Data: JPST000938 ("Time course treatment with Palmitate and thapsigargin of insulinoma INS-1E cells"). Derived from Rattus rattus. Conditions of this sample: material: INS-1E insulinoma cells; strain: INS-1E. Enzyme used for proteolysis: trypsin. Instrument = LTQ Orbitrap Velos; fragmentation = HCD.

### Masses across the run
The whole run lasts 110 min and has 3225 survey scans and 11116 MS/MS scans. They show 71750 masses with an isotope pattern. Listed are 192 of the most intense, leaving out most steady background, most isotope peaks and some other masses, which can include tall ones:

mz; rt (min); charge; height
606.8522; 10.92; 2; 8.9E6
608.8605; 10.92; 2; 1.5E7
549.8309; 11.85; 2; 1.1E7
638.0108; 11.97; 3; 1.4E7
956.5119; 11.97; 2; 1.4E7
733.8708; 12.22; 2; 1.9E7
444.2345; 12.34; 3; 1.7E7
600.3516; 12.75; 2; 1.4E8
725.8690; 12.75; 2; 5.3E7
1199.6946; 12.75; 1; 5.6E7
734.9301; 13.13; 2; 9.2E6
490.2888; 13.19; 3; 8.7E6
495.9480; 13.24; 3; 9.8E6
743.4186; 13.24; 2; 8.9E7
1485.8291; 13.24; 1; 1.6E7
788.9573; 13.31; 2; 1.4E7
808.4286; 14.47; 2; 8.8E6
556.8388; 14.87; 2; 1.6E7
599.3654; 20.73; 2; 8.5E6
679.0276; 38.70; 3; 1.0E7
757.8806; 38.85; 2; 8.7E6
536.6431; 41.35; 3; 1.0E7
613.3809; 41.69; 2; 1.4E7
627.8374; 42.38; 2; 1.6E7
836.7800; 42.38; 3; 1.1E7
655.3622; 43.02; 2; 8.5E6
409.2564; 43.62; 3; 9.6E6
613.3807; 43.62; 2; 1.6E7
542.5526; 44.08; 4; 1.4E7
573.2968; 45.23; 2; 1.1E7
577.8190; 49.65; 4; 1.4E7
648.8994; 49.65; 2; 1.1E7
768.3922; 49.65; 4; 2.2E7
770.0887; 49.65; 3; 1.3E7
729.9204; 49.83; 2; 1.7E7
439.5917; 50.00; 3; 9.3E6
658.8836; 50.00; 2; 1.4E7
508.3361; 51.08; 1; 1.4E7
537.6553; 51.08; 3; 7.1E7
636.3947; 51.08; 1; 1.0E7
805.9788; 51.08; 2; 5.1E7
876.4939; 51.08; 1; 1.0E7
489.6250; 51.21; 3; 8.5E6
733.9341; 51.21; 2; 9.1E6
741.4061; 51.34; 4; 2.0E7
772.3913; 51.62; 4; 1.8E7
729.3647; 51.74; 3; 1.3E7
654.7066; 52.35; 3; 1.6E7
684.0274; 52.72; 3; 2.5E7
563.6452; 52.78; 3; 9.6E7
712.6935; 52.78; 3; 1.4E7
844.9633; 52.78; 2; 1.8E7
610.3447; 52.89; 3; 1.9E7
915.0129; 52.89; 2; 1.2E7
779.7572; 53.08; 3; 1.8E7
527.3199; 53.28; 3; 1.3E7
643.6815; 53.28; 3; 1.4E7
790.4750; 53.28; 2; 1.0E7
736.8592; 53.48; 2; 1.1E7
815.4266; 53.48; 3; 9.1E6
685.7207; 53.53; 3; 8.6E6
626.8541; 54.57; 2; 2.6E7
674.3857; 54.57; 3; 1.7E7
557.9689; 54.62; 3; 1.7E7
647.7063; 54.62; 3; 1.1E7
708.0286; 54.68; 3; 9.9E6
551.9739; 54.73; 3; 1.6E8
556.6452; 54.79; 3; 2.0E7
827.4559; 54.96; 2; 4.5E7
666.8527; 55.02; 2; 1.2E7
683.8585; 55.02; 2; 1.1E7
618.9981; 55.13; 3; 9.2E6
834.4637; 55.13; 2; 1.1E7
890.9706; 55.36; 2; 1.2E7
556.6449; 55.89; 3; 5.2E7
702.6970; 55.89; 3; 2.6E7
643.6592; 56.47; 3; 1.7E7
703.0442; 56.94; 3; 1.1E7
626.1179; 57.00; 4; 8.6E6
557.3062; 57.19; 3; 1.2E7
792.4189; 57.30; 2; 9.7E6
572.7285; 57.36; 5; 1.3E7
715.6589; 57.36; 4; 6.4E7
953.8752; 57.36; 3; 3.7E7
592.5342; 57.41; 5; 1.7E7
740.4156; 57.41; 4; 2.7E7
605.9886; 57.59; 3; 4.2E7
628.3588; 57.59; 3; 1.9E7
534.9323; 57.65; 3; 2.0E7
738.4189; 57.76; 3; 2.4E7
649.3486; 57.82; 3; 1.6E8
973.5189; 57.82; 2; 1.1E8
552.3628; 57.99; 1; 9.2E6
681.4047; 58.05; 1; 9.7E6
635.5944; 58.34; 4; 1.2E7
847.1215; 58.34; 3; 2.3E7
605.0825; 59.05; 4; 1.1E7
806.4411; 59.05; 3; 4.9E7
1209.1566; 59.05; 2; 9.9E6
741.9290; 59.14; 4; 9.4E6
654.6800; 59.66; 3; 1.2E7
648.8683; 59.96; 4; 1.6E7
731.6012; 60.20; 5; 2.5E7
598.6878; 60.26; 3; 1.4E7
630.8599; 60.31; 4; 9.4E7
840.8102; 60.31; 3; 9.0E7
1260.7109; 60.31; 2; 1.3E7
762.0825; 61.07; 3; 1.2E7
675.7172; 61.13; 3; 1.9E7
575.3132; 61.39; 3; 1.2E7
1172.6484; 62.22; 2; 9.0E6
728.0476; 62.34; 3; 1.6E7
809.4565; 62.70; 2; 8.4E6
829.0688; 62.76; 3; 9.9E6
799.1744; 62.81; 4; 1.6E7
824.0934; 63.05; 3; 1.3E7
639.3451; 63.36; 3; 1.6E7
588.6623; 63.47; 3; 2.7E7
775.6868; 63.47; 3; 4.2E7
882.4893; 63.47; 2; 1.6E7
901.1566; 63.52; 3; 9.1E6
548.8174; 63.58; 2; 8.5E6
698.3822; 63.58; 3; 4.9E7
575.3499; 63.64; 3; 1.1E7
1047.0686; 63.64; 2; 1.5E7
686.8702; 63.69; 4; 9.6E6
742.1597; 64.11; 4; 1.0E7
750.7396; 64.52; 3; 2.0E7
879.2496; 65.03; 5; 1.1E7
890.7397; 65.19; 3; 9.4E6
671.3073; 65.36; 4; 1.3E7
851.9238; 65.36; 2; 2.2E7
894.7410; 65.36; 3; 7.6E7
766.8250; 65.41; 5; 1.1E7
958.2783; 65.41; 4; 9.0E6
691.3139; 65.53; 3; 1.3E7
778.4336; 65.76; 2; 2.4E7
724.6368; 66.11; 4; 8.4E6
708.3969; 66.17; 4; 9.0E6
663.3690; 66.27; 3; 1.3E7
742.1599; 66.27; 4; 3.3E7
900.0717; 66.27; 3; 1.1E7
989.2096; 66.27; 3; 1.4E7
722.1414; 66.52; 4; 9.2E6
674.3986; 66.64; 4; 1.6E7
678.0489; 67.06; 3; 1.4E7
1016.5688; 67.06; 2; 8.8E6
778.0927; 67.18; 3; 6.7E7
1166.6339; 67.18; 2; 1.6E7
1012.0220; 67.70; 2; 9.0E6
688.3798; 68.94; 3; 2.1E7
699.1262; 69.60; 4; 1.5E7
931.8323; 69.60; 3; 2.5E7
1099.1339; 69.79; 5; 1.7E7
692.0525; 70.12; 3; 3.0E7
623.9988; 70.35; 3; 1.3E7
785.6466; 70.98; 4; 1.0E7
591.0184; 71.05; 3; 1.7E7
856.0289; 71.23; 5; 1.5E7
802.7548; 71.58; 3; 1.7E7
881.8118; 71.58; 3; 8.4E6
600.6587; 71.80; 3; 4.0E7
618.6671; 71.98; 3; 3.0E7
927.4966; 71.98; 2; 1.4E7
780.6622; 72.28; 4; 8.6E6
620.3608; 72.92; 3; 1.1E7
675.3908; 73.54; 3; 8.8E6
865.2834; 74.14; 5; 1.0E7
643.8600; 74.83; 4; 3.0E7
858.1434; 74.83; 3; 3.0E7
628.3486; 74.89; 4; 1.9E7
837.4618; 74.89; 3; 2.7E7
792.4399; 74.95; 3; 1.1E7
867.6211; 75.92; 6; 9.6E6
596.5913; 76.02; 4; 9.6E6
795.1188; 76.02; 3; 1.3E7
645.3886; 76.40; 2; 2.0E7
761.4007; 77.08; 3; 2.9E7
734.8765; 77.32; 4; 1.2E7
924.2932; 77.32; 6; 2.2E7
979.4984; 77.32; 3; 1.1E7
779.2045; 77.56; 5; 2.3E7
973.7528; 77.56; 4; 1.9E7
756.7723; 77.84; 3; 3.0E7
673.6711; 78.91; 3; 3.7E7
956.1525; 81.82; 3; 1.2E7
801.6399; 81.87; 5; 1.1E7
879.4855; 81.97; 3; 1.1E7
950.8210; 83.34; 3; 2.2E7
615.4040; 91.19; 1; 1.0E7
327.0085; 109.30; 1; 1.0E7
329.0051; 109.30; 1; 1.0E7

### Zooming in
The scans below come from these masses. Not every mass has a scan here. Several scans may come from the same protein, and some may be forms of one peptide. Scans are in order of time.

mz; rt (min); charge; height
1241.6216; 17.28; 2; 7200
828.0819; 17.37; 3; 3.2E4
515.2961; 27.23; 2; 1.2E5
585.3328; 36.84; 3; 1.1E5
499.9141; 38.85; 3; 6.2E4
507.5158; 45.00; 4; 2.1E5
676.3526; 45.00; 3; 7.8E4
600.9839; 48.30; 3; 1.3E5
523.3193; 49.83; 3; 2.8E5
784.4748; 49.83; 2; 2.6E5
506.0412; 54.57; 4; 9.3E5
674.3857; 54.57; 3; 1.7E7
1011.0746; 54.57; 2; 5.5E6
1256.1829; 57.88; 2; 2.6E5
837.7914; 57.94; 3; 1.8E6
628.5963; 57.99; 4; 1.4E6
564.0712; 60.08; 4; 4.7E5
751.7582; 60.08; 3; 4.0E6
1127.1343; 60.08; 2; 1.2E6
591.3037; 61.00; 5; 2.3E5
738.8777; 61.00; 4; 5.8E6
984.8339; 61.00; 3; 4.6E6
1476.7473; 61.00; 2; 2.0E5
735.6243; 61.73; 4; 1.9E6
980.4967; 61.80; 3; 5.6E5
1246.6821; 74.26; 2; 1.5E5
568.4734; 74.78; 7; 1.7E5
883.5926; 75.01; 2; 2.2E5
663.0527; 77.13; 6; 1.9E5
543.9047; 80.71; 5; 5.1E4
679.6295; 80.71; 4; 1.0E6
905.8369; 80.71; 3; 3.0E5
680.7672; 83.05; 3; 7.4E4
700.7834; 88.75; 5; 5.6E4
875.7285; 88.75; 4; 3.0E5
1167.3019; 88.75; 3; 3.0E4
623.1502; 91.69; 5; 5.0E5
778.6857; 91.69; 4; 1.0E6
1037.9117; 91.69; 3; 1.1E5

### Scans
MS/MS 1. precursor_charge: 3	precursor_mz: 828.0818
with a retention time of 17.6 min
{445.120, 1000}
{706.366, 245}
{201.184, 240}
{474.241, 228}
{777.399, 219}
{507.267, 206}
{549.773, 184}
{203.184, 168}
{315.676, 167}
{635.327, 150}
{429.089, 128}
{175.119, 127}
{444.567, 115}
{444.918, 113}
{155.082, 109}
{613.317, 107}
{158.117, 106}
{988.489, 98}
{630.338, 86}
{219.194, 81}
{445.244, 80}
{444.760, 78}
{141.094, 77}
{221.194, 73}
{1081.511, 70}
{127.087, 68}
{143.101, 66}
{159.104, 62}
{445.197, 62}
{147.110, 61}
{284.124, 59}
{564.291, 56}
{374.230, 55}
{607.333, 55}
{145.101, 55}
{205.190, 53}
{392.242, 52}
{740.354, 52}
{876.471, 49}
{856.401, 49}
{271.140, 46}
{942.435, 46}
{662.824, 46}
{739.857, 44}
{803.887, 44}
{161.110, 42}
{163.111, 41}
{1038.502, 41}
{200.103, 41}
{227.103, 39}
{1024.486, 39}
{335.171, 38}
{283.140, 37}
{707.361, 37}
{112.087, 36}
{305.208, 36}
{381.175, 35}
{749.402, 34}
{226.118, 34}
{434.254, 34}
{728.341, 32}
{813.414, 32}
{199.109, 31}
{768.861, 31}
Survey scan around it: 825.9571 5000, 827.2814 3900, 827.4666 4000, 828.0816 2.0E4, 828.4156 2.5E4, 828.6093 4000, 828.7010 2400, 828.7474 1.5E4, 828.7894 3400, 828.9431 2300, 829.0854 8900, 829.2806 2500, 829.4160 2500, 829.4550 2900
Fragment assignments: imm. R-NH3 112.09, y1 175.12, int GAA 200.10, int AGP 226.12, int GAAA 271.14, int AGPG 283.14, int GPE 284.12, whole tag 305.21, y7++ 315.68, int PGPE 381.18, b1 392.24, y6 474.24, b2 507.27, y13++ 549.77, b3 564.29, a4 607.33, y7-NH3 613.32, y7 630.34, b4 635.33, y15++ 662.82, b5 706.37, b5 M+1 707.36, y8-NH3 728.34, y17++ 739.86, y17++ M+1 740.35, a6 749.40, b6 777.40, y19++ 803.89, y10-NH3 856.40, b7 876.47, y24++ 988.49, y12-NH3 1024.49, y13-NH3 1081.51
Plausible peptides:
1) [+304.2054]-SDGAAAVAGPGPEGPAGADRGGAGGR	99%
Protein: XK-related protein 7 (Xkr7, Q5GH56, Rattus norvegicus)

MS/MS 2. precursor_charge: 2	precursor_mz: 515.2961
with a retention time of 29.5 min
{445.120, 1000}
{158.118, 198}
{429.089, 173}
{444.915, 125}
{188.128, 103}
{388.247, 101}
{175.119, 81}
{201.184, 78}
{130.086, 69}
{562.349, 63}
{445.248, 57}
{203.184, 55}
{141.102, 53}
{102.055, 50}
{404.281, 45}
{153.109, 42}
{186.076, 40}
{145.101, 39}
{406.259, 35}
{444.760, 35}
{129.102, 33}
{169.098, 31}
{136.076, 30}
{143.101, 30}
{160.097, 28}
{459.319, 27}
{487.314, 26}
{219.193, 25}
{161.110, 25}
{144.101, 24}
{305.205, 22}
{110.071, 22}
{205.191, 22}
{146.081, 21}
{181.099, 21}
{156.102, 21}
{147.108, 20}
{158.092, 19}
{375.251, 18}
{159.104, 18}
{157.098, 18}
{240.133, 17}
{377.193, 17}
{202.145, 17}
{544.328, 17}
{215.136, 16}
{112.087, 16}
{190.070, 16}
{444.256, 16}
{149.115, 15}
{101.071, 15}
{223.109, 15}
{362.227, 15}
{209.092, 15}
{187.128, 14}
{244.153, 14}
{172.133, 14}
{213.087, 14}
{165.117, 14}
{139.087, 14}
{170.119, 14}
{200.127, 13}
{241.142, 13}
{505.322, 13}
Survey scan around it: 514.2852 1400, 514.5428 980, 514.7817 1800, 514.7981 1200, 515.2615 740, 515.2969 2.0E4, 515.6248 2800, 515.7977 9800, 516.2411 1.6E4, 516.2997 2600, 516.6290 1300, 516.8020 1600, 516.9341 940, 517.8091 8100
Fragment assignments: no ion series assigned
Plausible peptides: unidentified

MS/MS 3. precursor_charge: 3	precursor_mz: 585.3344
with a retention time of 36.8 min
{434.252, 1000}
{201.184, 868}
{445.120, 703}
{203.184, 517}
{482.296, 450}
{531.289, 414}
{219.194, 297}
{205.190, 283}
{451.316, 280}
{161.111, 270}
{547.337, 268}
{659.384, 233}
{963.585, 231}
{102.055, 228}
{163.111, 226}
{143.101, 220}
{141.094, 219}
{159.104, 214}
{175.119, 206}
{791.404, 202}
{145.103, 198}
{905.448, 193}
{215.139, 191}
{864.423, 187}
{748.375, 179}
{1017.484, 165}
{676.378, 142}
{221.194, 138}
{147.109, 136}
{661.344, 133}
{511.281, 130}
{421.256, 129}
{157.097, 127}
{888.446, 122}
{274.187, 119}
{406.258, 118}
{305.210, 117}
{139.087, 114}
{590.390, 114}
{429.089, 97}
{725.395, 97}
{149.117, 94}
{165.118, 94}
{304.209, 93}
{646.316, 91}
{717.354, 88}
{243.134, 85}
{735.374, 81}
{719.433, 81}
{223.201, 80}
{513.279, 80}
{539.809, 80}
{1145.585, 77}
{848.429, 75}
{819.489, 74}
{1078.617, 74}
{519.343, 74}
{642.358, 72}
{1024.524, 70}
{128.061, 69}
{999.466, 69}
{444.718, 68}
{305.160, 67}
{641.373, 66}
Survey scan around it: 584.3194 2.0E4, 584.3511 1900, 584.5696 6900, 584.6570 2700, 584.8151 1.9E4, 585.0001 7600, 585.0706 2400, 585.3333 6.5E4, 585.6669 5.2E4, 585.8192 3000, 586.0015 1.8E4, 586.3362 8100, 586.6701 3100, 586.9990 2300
Fragment assignments: imm. E 102.06, y2++ 304.21, whole tag 305.21, a1 406.26, b1 434.25, y1 451.32, y6++ 482.30, a2 519.34, y7++ 539.81, b2 547.34, y2-NH3 590.39, b3 676.38, y3-NH3 719.43, b4 791.40, b5 848.43, b6 905.45, y6 963.59, y7 1078.62
Plausible peptides:
1) [+304.2054]-ELEDGGLERK[+304.2054]	99%
Protein: Epoxide hydrolase 1 (Ephx1, P07687, Rattus norvegicus)

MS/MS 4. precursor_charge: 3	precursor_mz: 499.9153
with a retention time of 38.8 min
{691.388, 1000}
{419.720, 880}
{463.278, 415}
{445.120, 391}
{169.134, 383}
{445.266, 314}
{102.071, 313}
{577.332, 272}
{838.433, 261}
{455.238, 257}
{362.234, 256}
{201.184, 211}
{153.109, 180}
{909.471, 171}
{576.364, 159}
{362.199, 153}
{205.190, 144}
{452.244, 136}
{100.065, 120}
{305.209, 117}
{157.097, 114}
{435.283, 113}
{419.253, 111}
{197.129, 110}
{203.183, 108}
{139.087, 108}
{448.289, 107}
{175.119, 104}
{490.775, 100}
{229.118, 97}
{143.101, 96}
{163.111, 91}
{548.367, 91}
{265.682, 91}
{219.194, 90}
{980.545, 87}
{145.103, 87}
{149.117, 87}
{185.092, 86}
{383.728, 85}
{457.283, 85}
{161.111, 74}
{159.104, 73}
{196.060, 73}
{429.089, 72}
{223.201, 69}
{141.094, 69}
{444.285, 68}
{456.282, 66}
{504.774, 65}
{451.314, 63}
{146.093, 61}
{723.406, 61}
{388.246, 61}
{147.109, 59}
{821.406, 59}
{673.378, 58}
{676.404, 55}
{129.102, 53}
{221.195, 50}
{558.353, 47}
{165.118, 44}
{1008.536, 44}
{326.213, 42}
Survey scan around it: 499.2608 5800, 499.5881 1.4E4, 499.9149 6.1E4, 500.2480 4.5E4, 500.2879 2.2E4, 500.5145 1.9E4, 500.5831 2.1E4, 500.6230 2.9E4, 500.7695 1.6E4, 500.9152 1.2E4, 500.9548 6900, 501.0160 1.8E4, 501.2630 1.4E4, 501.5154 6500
Fragment assignments: y1 175.12, whole tag 305.21, b2-CH4SO 445.27, b1 452.24, b4 723.41
Plausible peptides:
1) [+304.2054]-M[+15.9949]GTLNMEEPR	60%
Protein: Tudor domain-containing protein 3 (Tdrd3, Q66HC1, Rattus norvegicus), if the peptide is right

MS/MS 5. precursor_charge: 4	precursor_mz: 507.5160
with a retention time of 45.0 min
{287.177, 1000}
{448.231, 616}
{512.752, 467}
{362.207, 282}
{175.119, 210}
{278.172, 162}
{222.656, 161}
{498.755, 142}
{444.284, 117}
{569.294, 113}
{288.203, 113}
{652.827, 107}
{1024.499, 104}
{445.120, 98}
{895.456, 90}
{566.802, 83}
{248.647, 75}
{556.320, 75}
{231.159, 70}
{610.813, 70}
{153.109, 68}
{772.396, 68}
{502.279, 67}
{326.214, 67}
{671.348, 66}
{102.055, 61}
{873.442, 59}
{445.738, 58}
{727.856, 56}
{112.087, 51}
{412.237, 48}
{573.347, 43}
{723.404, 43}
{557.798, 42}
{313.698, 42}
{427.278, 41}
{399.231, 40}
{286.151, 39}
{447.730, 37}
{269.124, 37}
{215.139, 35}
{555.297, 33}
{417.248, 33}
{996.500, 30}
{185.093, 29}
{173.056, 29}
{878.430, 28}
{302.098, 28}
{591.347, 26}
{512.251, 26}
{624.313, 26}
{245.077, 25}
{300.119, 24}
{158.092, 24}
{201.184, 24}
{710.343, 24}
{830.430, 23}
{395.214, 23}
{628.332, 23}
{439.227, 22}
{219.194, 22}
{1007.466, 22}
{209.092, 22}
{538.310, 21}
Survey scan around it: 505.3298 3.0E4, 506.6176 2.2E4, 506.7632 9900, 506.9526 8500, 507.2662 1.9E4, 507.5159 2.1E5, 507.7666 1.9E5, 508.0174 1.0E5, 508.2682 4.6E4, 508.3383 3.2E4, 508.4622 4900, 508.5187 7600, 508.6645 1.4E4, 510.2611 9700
Fragment assignments: imm. E 102.06, imm. R-NH3 112.09, y1-NH3 158.09, int DG 173.06, y1 175.12, int LT 215.14, y3++ 222.66, b1++ 231.16, int DE 245.08, y4-H2O++ 278.17, int ER 286.15, y4++ 287.18, y2 288.20, int GDE 302.10, b3++ 362.21, y6++ 395.21, int ERI 399.23, y3-NH3 427.28, b5-H2O++ 439.23, y7++ 445.74, b5++ 448.23, y8++ 502.28, b6++ 512.75, y4-NH3 556.32, y9-H2O++ 557.80, y9++ 566.80, b7++ 569.29, y4 573.35, b2-NH3 591.35, b8-H2O++ 610.81, y10++ 624.31, y11++ 652.83, y5-NH3 671.35, y12++ 710.34, b3 723.40, b10++ 727.86, y6-NH3 772.40, y7-NH3 873.44, b5-NH3 878.43, b5 895.46, a6 996.50, b6-NH3 1007.47, b6 1024.50
Plausible peptides:
1) [+304.2054]-RFDGDELTTDERIR	99%
Protein: Zinc finger ZZ-type and EF-hand domain containing 1 (Zzef1, D3ZG78, Rattus norvegicus)

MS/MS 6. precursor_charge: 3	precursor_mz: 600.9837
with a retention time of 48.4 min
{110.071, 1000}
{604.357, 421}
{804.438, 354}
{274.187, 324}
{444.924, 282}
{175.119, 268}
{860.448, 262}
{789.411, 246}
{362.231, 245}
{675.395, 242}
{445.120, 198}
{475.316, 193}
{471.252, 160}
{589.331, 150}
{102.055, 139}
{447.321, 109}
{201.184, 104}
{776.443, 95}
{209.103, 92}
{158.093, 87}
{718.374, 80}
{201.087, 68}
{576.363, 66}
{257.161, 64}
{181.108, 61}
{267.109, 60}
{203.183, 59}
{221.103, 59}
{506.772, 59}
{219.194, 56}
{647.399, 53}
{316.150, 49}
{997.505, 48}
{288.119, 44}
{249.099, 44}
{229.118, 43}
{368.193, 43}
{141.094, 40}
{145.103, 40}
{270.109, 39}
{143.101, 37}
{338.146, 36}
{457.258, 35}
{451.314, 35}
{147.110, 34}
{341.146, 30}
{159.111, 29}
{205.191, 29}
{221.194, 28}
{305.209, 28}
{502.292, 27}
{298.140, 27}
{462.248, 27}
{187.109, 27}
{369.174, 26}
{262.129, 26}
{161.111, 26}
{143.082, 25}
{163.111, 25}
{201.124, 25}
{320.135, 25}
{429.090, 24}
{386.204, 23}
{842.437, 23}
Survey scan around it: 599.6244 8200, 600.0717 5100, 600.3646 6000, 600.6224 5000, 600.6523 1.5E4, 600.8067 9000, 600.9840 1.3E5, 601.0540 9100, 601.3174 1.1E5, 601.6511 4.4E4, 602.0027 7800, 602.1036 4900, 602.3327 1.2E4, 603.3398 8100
Fragment assignments: imm. E 102.06, imm. H 110.07, int AA 143.08, y1-NH3 158.09, int SV-CO 159.11, y1 175.12, int HA-CO 181.11, int SV 187.11, int EA 201.09, int VE-CO 201.12, int HA 209.10, int VE 229.12, int EH-H2O 249.10, y2-NH3 257.16, int EH 267.11, int AES-H2O 270.11, y2 274.19, int AES 288.12, int ESV-H2O 298.14, whole tag 305.21, int ESV 316.15, int AEH-H2O 320.14, int AEH 338.15, b1 362.23, y3-NH3 386.20, a2 447.32, b6-H2O++ 462.25, b6++ 471.25, b2 475.32, y4 502.29, b7++ 506.77, a3 576.36, y5 589.33, b3 604.36, a4 647.40, b4 675.40, y6 718.37, a5 776.44, y7 789.41, b5 804.44, y8-H2O 842.44, y8 860.45, y9 997.51
Plausible peptides:
1) [+304.2054]-GLEAEHAAESVEVR	99%
Protein: Isopentenyl-diphosphate Delta-isomerase 1 (Idi1, A6KRN6, Rattus norvegicus)

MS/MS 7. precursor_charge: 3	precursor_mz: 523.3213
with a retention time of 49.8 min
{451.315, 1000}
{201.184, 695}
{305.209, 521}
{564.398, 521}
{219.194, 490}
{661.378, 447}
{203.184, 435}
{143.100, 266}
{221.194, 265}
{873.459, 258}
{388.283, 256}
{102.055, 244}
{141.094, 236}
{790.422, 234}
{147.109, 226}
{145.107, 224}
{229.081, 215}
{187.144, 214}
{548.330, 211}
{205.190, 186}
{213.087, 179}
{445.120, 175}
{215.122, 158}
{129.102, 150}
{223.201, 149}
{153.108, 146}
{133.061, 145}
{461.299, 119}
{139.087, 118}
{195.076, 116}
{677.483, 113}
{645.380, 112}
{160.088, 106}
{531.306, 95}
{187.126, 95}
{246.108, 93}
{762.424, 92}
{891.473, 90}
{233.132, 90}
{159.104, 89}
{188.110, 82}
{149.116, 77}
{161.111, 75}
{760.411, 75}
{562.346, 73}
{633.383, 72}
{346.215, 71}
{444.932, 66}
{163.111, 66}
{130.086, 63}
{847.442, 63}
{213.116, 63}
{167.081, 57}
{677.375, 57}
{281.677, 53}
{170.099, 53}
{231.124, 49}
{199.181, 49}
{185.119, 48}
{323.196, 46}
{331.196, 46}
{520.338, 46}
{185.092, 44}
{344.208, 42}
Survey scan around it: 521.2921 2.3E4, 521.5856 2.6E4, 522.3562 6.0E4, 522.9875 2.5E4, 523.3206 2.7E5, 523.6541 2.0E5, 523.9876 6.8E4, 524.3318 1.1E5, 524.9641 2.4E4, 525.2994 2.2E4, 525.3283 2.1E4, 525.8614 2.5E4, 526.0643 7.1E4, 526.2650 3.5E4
Fragment assignments: imm. E 102.06, b2 229.08, whole tag 305.21, b3++ 331.20, y1 451.32, y2 564.40, a3 633.38, b3 661.38, int DK[+304.2054]E 677.38, y3 677.48, a4 762.42, b4 790.42, b5-H2O 873.46, b5 891.47
Plausible peptides:
1) [+42.0106]-ADK[+304.2054]ETLLK[+304.2054]	99%
Protein: Protein HTATIP2 (Htatip2, B0BNF8, Rattus norvegicus)

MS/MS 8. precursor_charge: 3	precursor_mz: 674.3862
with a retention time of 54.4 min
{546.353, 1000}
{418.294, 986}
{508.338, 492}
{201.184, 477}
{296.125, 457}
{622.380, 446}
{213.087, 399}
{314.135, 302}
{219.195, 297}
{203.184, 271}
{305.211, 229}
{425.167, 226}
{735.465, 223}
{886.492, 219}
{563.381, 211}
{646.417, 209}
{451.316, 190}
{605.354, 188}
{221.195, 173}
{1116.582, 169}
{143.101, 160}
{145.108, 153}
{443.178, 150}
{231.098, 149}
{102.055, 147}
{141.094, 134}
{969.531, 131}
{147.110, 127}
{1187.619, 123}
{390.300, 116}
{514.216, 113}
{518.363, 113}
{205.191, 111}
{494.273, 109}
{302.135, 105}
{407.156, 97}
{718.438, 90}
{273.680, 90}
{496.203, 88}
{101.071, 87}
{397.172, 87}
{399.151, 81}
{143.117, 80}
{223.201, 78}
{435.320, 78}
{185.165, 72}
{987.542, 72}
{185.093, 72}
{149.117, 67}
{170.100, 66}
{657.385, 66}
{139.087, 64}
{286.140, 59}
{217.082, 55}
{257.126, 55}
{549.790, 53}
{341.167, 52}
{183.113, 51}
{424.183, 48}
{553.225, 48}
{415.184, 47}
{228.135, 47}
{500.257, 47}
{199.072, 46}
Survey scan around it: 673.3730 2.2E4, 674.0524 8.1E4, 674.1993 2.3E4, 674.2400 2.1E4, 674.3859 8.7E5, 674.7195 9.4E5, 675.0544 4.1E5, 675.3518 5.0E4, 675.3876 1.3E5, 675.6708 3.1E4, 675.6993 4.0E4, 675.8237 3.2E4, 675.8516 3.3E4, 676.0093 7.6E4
Fragment assignments: imm. Q 101.07, imm. E 102.06, int PD-CO 185.09, int DT-H2O 199.07, int PD 213.09, int DT 217.08, int LN 228.14, int TE 231.10, int QQ 257.13, int PDT-H2O 296.13, int TEA 302.14, whole tag 305.21, int PDT 314.14, a1 390.30, b1 418.29, int PDTE 443.18, y1 451.32, y2 508.34, int PDTEA 514.22, a2 518.36, b2 546.35, y3-NH3 605.35, y3 622.38, a3 646.42, b3-NH3 657.39, y4-NH3 718.44, y4 735.47, b5 886.49, b6-H2O 969.53, b6 987.54, b7 1116.58, b8 1187.62
Plausible peptides:
1) [+304.2054]-LQQPDTEAVLNGK[+304.2054]	99%
Protein: Methylosome subunit pICln (Clns1a, Q04753, Rattus norvegicus)

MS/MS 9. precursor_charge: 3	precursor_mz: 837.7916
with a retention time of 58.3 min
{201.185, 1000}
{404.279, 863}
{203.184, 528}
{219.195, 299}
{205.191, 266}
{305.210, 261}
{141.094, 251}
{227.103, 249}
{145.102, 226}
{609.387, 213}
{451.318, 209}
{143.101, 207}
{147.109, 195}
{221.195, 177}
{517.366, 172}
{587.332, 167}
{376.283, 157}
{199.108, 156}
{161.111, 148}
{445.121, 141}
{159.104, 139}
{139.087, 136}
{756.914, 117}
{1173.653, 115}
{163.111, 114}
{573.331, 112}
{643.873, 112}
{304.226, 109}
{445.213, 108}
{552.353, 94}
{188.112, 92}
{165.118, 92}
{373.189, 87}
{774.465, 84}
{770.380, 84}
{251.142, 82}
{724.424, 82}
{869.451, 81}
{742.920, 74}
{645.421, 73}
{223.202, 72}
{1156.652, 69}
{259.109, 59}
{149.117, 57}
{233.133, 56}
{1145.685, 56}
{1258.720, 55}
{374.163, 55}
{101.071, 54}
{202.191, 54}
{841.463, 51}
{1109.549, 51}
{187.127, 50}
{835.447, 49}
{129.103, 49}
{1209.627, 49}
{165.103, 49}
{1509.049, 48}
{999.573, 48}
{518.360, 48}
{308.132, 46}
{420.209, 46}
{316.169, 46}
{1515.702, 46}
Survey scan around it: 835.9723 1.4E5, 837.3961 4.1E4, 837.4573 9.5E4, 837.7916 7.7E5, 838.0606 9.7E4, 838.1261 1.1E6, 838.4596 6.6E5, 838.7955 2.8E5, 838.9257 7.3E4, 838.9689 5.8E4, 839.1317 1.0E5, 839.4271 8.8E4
Fragment assignments: imm. Q 101.07, whole tag 305.21, a1 376.28, b1 404.28, y1 451.32, b2 517.37, b2 M+1 518.36, y2 552.35, b8++ 587.33, y3 609.39, b9++ 643.87, b3 645.42, y4 724.42, b11++ 756.91, b4 774.47, y5-NH3 835.45, y13++ 869.45, b8 1173.65
Plausible peptides:
1) [+304.2054]-VIQEGRGELPEFQDGTK[+304.2054]	99%
Protein: AH receptor-interacting protein (Aip, Q5FWY5, Rattus norvegicus)

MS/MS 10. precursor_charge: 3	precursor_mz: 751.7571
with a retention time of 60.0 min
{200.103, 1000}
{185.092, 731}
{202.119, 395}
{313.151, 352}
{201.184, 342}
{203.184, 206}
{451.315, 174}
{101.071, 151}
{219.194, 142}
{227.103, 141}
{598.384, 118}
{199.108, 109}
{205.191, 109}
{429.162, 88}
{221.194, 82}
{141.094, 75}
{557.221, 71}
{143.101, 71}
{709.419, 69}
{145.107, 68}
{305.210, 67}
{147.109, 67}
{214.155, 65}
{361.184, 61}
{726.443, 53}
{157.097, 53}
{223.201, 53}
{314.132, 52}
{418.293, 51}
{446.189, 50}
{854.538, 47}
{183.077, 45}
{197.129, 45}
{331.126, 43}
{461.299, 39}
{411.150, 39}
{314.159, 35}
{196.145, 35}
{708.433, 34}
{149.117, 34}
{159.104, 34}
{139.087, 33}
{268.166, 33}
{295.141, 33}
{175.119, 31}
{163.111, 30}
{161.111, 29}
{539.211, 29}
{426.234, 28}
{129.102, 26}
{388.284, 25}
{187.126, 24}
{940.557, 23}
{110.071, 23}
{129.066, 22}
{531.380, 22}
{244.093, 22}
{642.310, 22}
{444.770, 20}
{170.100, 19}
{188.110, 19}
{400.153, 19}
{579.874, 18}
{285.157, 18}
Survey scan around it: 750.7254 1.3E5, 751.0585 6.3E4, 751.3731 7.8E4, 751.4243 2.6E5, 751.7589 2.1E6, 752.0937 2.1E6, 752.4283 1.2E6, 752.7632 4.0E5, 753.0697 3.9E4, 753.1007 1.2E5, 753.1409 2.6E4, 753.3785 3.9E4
Fragment assignments: imm. Q 101.07, a2 157.10, b2 185.09, a3 285.16, b3-H2O 295.14, whole tag 305.21, b3 313.15, int PES 314.13, b3 M+1 314.16, int SDQ 331.13, b4 426.23, int PESD 429.16, y1 451.32, int PESDQ 557.22, y4++ 579.87, y2 598.38, y3-H2O 708.43, y3-NH3 709.42, y3 726.44
Plausible peptides:
1) [+42.0106]-AAQIPESDQIK[+304.2054]QFK[+304.2054]	99%
Protein: Mitochondrial import inner membrane translocase subunit Tim9 (Timm9, Q9WV97, Rattus norvegicus)

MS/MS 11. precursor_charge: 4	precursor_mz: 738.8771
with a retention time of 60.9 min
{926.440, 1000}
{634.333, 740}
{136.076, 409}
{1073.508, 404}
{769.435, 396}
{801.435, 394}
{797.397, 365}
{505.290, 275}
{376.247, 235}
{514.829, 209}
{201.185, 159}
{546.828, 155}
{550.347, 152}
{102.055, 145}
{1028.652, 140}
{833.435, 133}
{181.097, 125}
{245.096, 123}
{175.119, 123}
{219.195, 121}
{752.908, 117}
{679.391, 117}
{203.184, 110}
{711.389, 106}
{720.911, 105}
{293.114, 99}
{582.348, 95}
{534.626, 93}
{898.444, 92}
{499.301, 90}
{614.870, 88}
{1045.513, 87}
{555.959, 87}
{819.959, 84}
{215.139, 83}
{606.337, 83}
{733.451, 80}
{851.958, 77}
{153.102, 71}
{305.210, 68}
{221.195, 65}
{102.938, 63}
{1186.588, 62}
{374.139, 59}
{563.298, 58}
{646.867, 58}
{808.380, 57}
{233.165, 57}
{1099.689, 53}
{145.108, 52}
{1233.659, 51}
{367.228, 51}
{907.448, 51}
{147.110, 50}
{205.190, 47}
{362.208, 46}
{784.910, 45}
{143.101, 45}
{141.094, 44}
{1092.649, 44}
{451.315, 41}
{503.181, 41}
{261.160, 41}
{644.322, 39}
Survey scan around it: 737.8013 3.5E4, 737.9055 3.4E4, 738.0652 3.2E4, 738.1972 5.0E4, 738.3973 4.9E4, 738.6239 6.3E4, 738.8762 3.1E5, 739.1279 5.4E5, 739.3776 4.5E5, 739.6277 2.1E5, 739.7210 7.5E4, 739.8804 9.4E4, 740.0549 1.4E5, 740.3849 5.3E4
Fragment assignments: imm. E 102.06, imm. Y 136.08, y1 175.12, int LT 215.14, int FL-CO 233.17, int PM[+15.9949] 245.10, int FL 261.16, int EY 293.11, whole tag 305.21, int FLT 362.21, int PM[+15.9949]E 374.14, b1 376.25, y5-CH4SO 499.30, int PM[+15.9949]EE 503.18, b2 505.29, y7-CH4SO++ 514.83, y7++ 546.83, y8-CH4SO++ 550.35, y12+++ 555.96, y5 563.30, y8++ 582.35, a3 606.34, y9-CH4SO++ 614.87, b3 634.33, y9++ 646.87, y10-CH4SO++ 679.39, y10++ 711.39, y11-CH4SO++ 752.91, y11++ 784.91, b4 797.40, y12-CH4SO++ 801.44, y12++ 833.44, a5 898.44, b5 926.44, y7-CH4SO 1028.65, a6 1045.51, b6 1073.51, y7 1092.65, y8-CH4SO 1099.69, b7 1186.59
Plausible peptides:
1) [+304.2054]-AEEYEFLTPM[+15.9949]EEAPK[+304.2054]GM[+15.9949]LAR	99%
Protein: Rho GDP-dissociation inhibitor 1 (Arhgdia, Q5XI73, Rattus norvegicus)

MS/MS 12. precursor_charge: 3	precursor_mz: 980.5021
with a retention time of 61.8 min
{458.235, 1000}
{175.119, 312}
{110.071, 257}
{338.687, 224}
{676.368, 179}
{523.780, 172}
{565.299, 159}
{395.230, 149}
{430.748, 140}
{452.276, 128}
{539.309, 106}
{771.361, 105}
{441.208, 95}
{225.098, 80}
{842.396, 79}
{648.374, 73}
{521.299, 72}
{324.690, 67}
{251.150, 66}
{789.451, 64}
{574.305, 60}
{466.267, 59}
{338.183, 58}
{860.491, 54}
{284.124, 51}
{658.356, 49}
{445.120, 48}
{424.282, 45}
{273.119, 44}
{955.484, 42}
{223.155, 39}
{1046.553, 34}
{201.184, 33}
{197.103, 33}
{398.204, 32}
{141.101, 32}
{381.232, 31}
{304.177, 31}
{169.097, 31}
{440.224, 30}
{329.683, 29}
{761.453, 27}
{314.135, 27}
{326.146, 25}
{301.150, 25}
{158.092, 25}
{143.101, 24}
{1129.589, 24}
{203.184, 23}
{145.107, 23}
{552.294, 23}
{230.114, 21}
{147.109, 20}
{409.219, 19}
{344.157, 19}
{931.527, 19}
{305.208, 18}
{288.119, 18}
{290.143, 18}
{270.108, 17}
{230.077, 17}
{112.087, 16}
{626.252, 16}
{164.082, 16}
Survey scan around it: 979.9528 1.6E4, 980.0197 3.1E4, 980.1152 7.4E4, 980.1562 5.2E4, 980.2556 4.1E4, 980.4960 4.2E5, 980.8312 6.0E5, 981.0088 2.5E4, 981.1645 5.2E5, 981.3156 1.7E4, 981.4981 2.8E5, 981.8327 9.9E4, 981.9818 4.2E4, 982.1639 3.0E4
Fragment assignments: imm. H 110.07, imm. R-NH3 112.09, int AP-CO 141.10, y1-NH3 158.09, int AP 169.10, y1 175.12, int SH-CO 197.10, int HL-CO 223.16, int SH 225.10, int GAT 230.11, int HL 251.15, int ADT-H2O 270.11, y2-NH3 273.12, int DPA 284.12, int ADT 288.12, y2 290.14, whole tag 305.21, int PTD 314.14, int TSH 326.15, b3-H2O++ 329.68, int SHL 338.18, b3++ 338.69, y3-NH3 344.16, b4++ 395.23, int SHLA 409.22, a1 424.28, b5++ 430.75, y4-H2O 440.22, y4-NH3 441.21, b1 452.28, y4 458.24, b6++ 466.27, b2-H2O 521.30, b7++ 523.78, b2 539.31, b8-H2O++ 565.30, b8++ 574.31, a3 648.37, b3-H2O 658.36, b3 676.37, a4 761.45, y7 771.36, b4 789.45, y8 842.40, b5 860.49, b6 931.53, y9 955.48, b7 1046.55, b8-H2O 1129.59
Plausible peptides:
1) [+304.2054]-FSHLAADTIVNGGATSHLAPTDPADR via the M+1 peak	90%
2) [+304.2054]-FSHLAADTIVN[+0.9840]GGATSHLAPTDPADR	5%
The 1 Da shift has two readings: isotope or deamidation.
Protein: Huntingtin-interacting protein 1-related protein (Hip1r, Q99PW9, Rattus norvegicus)

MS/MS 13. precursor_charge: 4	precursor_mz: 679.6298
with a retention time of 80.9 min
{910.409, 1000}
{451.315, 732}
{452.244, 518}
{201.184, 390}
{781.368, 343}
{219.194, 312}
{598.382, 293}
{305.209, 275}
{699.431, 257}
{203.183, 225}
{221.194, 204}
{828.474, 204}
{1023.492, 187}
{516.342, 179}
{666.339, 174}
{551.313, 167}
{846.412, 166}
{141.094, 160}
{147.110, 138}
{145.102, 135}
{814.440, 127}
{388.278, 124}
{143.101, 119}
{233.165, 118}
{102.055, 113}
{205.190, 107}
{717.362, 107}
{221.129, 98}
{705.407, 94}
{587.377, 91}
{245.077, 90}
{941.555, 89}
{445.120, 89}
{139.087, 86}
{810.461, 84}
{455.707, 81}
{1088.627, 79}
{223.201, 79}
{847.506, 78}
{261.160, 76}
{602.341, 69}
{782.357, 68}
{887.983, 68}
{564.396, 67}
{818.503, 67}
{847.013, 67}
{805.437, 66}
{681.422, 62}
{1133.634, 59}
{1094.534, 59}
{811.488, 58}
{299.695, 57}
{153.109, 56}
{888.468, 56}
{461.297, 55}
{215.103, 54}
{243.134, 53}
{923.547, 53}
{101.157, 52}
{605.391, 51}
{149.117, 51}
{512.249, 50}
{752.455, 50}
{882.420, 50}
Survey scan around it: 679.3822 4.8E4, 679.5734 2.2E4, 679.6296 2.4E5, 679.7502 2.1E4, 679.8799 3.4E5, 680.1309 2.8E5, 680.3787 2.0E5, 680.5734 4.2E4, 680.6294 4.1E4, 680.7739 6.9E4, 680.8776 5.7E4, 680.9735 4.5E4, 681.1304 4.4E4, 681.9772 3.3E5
Fragment assignments: imm. E 102.06, int VD 215.10, int FL-CO 233.17, int EL 243.13, int DE 245.08, int FL 261.16, y2++ 299.70, whole tag 305.21, y1 451.32, b1 452.24, b2 551.31, int ATK[+304.2054]-H2O 587.38, y2 598.38, b3-CH4SO 602.34, int ATK[+304.2054] 605.39, b3 666.34, y3-H2O 681.42, y3 699.43, b4-CH4SO 717.36, y7-NH3++ 752.46, b4 781.37, b9-H2O++ 805.44, y4-H2O 810.46, y8++ 811.49, b9++ 814.44, y4 828.47, b5-CH4SO 846.41, y9++ 847.01, y9++ M+1 847.51, a5 882.42, b10++ 887.98, b5 910.41, y5-H2O 923.55, y5 941.56, b6 1023.49, y6 1088.63, b7 1094.53
Plausible peptides:
1) [+304.2054]-M[+15.9949]VDDELATK[+304.2054]FLETFK[+304.2054]	99%
Protein: Ac1164 (Pdhx, Q7TQ85, Rattus norvegicus)

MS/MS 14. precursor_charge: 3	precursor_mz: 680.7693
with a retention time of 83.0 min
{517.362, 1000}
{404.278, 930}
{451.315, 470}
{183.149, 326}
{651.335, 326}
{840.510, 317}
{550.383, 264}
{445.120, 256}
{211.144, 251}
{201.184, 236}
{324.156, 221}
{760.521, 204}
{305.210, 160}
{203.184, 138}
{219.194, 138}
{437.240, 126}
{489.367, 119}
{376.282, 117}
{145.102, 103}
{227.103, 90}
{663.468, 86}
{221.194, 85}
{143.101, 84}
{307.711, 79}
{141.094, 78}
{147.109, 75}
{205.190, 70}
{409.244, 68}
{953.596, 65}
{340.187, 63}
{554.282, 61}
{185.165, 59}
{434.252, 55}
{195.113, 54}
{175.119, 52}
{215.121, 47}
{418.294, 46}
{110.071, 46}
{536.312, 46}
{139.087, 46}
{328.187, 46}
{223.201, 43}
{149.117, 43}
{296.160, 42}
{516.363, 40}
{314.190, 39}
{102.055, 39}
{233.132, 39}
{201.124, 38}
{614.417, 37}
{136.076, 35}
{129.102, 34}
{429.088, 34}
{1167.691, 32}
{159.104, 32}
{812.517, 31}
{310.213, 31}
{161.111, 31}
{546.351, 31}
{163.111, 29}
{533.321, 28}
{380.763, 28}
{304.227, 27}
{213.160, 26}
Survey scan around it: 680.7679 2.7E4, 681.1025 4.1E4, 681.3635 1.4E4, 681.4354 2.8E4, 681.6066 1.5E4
Fragment assignments: imm. E 102.06, int LP-CO 183.15, int LV-CO 185.17, int PP 195.11, int LP 211.14, int LV 213.16, int PE 227.10, whole tag 305.21, int PLV 310.21, int PPE 324.16, int LVD 328.19, int PEL 340.19, a1 376.28, y4++ 380.76, b1 404.28, int LPPE 437.24, y1 451.32, a2 489.37, b2 517.36, int PPELV 536.31, y12+++ 546.35, y2 550.38, int PELVD 554.28, b3 614.42, int PPELVD 651.34, y3 663.47, y4 760.52, a5 812.52, b5 840.51, b6 953.60, b8 1167.69
Plausible peptides:
1) [+304.2054]-VLPPELVDLPLVK[+304.2054]	99%
Protein: Leucine rich repeats and calponin homology domain containing 1 (Lrch1, F7FCE7, Rattus norvegicus)

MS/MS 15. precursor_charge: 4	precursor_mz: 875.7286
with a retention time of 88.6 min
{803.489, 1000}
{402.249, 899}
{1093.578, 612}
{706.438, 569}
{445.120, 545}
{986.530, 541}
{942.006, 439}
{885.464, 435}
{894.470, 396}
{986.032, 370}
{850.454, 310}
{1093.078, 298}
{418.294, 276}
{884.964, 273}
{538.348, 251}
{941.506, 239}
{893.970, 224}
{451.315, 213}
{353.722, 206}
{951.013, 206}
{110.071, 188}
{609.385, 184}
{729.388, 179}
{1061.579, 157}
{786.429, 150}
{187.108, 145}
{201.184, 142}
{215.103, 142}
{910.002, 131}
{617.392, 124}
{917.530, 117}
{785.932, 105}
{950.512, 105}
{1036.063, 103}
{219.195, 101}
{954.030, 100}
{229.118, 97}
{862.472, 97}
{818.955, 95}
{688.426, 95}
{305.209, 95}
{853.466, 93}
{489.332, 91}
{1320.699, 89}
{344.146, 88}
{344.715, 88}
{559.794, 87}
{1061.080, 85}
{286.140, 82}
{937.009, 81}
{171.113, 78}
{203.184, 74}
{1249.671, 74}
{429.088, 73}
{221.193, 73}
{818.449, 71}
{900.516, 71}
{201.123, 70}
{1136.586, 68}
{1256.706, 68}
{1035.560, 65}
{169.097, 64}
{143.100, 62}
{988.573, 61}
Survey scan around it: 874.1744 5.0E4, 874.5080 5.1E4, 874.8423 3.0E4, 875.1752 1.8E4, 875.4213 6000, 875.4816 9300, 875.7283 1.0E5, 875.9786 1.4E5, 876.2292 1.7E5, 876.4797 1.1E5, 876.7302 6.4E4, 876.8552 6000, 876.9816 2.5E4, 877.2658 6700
Fragment assignments: imm. H 110.07, int PA 169.10, int AV 171.11, int VD-CO 187.11, int SL 201.12, int VD 215.10, int VE 229.12, int AVD 286.14, whole tag 305.21, int DVE 344.15, y4-H2O++ 344.72, y4++ 353.72, y5++ 402.25, b1 418.29, y1 451.32, b2 489.33, y2 538.35, y3 609.39, b3 617.39, b4 688.43, y4 706.44, b11++ 729.39, b12++ 785.93, b12++ M+1 786.43, y5 803.49, b5-NH3 818.45, b13++ 850.45, b14-H2O++ 884.96, b14-NH3++ 885.46, b14++ 893.97, b14++ M+1 894.47, y6-NH3 900.52, y6 917.53, b15-H2O++ 941.51, b15-NH3++ 942.01, b15++ 950.51, b15++ M+1 951.01, b16++ 986.03, b16++ M+1 986.53, y7 988.57, b17++ 1035.56, b17++ M+1 1036.06, b18++ 1093.08, b18++ M+1 1093.58, b8 1136.59, b9 1249.67, b10-CH4SO 1256.71, b10 1320.70
Plausible peptides:
1) [+304.2054]-LAQAM[+15.9949]ETALAHLESLAVDVEVANPPASK[+304.2054]	99%
Protein: RING-type E3 ubiquitin transferase (Pja1, A0A8I6AEG5, Rattus norvegicus)

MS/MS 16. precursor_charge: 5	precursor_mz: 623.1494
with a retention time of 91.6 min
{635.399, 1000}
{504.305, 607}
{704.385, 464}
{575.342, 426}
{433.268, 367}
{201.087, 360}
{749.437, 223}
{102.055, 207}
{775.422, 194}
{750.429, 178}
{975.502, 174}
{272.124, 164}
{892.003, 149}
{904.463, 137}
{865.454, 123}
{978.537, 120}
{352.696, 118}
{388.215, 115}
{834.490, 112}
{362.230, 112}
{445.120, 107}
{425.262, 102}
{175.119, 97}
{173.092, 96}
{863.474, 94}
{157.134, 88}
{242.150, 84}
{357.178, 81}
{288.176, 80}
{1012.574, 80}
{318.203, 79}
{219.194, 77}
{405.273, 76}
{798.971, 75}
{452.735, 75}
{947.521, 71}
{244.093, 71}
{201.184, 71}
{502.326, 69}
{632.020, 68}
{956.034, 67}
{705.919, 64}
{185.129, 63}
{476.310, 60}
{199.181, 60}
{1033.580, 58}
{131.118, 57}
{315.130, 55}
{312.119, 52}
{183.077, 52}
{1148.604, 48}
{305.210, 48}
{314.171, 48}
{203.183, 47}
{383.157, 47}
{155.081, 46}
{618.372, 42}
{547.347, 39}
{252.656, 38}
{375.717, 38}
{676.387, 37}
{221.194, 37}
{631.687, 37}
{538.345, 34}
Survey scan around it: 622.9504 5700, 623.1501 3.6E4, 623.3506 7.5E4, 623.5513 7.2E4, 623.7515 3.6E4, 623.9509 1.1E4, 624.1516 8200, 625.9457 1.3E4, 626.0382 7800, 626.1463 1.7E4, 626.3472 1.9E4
Fragment assignments: imm. E 102.06, int AI-CO 157.13, int AE-CO 173.09, y1 175.12, int AE-H2O 183.08, int AI 185.13, int AE 201.09, int LQ 242.15, int QD 244.09, int AAE 272.12, whole tag 305.21, int EAI 314.17, int QDA 315.13, y5++ 318.20, int LQD 357.18, b1 362.23, y6++ 375.72, a2 405.27, y3 425.26, b2 433.27, a3 476.31, b3 504.31, y4 538.35, a4 547.35, b4 575.34, y5-NH3 618.37, y5 635.40, a5 676.39, b5 704.39, y9++ 705.92, y10++ 749.44, y6 750.43, b6 775.42, y11++ 798.97, y12++ 834.49, y7 865.45, y13++ 892.00, b7 904.46, y14-NH3++ 947.52, y14++ 956.03, b8 975.50, y8 978.54, y15++ 1012.57
Plausible peptides:
1) [+304.2054]-GAAAEAEAILQDAVSK[+304.2054]LDDPLHLR	99%
Protein: Huntingtin-interacting protein 1-related protein (Hip1r, Q99PW9, Rattus norvegicus)

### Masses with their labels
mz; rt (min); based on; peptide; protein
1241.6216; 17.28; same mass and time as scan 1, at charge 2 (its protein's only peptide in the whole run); [+304.2054]-SDGAAAVAGPGPEGPAGADRGGAGGR; Xkr7 (rests on one peptide)
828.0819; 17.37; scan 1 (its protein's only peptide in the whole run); [+304.2054]-SDGAAAVAGPGPEGPAGADRGGAGGR; Xkr7 (rests on one peptide)
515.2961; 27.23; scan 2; unassigned; -
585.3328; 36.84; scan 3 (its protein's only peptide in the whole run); [+304.2054]-ELEDGGLERK[+304.2054]; Ephx1 (rests on one peptide)
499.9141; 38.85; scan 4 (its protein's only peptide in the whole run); [+304.2054]-M[+15.9949]GTLNMEEPR (uncertain); Tdrd3, if the peptide is right (rests on one peptide)
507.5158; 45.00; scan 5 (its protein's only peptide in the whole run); [+304.2054]-RFDGDELTTDERIR; Zzef1 (rests on one peptide)
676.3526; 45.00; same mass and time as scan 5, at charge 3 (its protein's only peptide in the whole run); [+304.2054]-RFDGDELTTDERIR; Zzef1 (rests on one peptide)
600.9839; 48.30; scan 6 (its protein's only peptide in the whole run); [+304.2054]-GLEAEHAAESVEVR; Idi1 (rests on one peptide)
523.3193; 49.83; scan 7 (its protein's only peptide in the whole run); [+42.0106]-ADK[+304.2054]ETLLK[+304.2054]; Htatip2 (rests on one peptide)
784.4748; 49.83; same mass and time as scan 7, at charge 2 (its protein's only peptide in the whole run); [+42.0106]-ADK[+304.2054]ETLLK[+304.2054]; Htatip2 (rests on one peptide)
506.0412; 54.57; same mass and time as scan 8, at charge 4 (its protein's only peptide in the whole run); [+304.2054]-LQQPDTEAVLNGK[+304.2054]; Clns1a (rests on one peptide)
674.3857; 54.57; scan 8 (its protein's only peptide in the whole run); [+304.2054]-LQQPDTEAVLNGK[+304.2054]; Clns1a (rests on one peptide)
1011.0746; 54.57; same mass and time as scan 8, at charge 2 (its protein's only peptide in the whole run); [+304.2054]-LQQPDTEAVLNGK[+304.2054]; Clns1a (rests on one peptide)
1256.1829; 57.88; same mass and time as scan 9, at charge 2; [+304.2054]-VIQEGRGELPEFQDGTK[+304.2054]; Aip
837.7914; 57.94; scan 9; [+304.2054]-VIQEGRGELPEFQDGTK[+304.2054]; Aip
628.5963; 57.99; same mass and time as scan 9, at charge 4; [+304.2054]-VIQEGRGELPEFQDGTK[+304.2054]; Aip
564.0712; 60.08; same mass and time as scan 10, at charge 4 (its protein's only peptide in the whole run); [+42.0106]-AAQIPESDQIK[+304.2054]QFK[+304.2054]; Timm9 (rests on one peptide)
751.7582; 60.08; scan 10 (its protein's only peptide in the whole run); [+42.0106]-AAQIPESDQIK[+304.2054]QFK[+304.2054]; Timm9 (rests on one peptide)
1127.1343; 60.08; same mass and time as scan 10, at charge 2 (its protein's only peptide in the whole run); [+42.0106]-AAQIPESDQIK[+304.2054]QFK[+304.2054]; Timm9 (rests on one peptide)
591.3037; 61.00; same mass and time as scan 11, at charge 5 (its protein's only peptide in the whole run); [+304.2054]-AEEYEFLTPM[+15.9949]EEAPK[+304.2054]GM[+15.9949]LAR; Arhgdia (rests on one peptide)
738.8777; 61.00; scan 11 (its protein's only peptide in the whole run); [+304.2054]-AEEYEFLTPM[+15.9949]EEAPK[+304.2054]GM[+15.9949]LAR; Arhgdia (rests on one peptide)
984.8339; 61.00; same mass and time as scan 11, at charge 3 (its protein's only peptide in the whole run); [+304.2054]-AEEYEFLTPM[+15.9949]EEAPK[+304.2054]GM[+15.9949]LAR; Arhgdia (rests on one peptide)
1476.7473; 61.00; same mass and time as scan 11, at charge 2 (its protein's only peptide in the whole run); [+304.2054]-AEEYEFLTPM[+15.9949]EEAPK[+304.2054]GM[+15.9949]LAR; Arhgdia (rests on one peptide)
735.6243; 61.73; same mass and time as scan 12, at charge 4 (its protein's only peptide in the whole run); [+304.2054]-FSHLAADTIVNGGATSHLAPTDPADR via the M+1 peak; Hip1r (rests on one peptide)
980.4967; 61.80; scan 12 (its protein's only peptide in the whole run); [+304.2054]-FSHLAADTIVNGGATSHLAPTDPADR via the M+1 peak; Hip1r (rests on one peptide)
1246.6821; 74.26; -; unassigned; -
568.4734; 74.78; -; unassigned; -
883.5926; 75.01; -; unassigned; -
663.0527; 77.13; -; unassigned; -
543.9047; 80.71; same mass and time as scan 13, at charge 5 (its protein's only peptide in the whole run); [+304.2054]-M[+15.9949]VDDELATK[+304.2054]FLETFK[+304.2054]; Pdhx (rests on one peptide)
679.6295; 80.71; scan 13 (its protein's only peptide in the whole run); [+304.2054]-M[+15.9949]VDDELATK[+304.2054]FLETFK[+304.2054]; Pdhx (rests on one peptide)
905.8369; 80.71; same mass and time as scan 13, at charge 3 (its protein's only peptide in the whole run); [+304.2054]-M[+15.9949]VDDELATK[+304.2054]FLETFK[+304.2054]; Pdhx (rests on one peptide)
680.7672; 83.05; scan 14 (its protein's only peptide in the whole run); [+304.2054]-VLPPELVDLPLVK[+304.2054]; Lrch1 (rests on one peptide)
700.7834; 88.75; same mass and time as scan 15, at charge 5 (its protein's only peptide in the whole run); [+304.2054]-LAQAM[+15.9949]ETALAHLESLAVDVEVANPPASK[+304.2054]; Pja1 (rests on one peptide)
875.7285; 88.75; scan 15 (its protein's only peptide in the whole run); [+304.2054]-LAQAM[+15.9949]ETALAHLESLAVDVEVANPPASK[+304.2054]; Pja1 (rests on one peptide)
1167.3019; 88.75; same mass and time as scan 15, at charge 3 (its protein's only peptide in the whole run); [+304.2054]-LAQAM[+15.9949]ETALAHLESLAVDVEVANPPASK[+304.2054]; Pja1 (rests on one peptide)
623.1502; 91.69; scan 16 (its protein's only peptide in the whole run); [+304.2054]-GAAAEAEAILQDAVSK[+304.2054]LDDPLHLR; Hip1r (rests on one peptide)
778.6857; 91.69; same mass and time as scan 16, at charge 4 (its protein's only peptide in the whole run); [+304.2054]-GAAAEAEAILQDAVSK[+304.2054]LDDPLHLR; Hip1r (rests on one peptide)
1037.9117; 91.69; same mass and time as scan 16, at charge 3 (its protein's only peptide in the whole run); [+304.2054]-GAAAEAEAILQDAVSK[+304.2054]LDDPLHLR; Hip1r (rests on one peptide)

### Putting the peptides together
- Scans 12 and 16: 2 peptides of Huntingtin-interacting protein 1-related protein (Hip1r, Q99PW9, Rattus norvegicus). These scans cover residues 637-660 and 706-731 of its 1079 residues.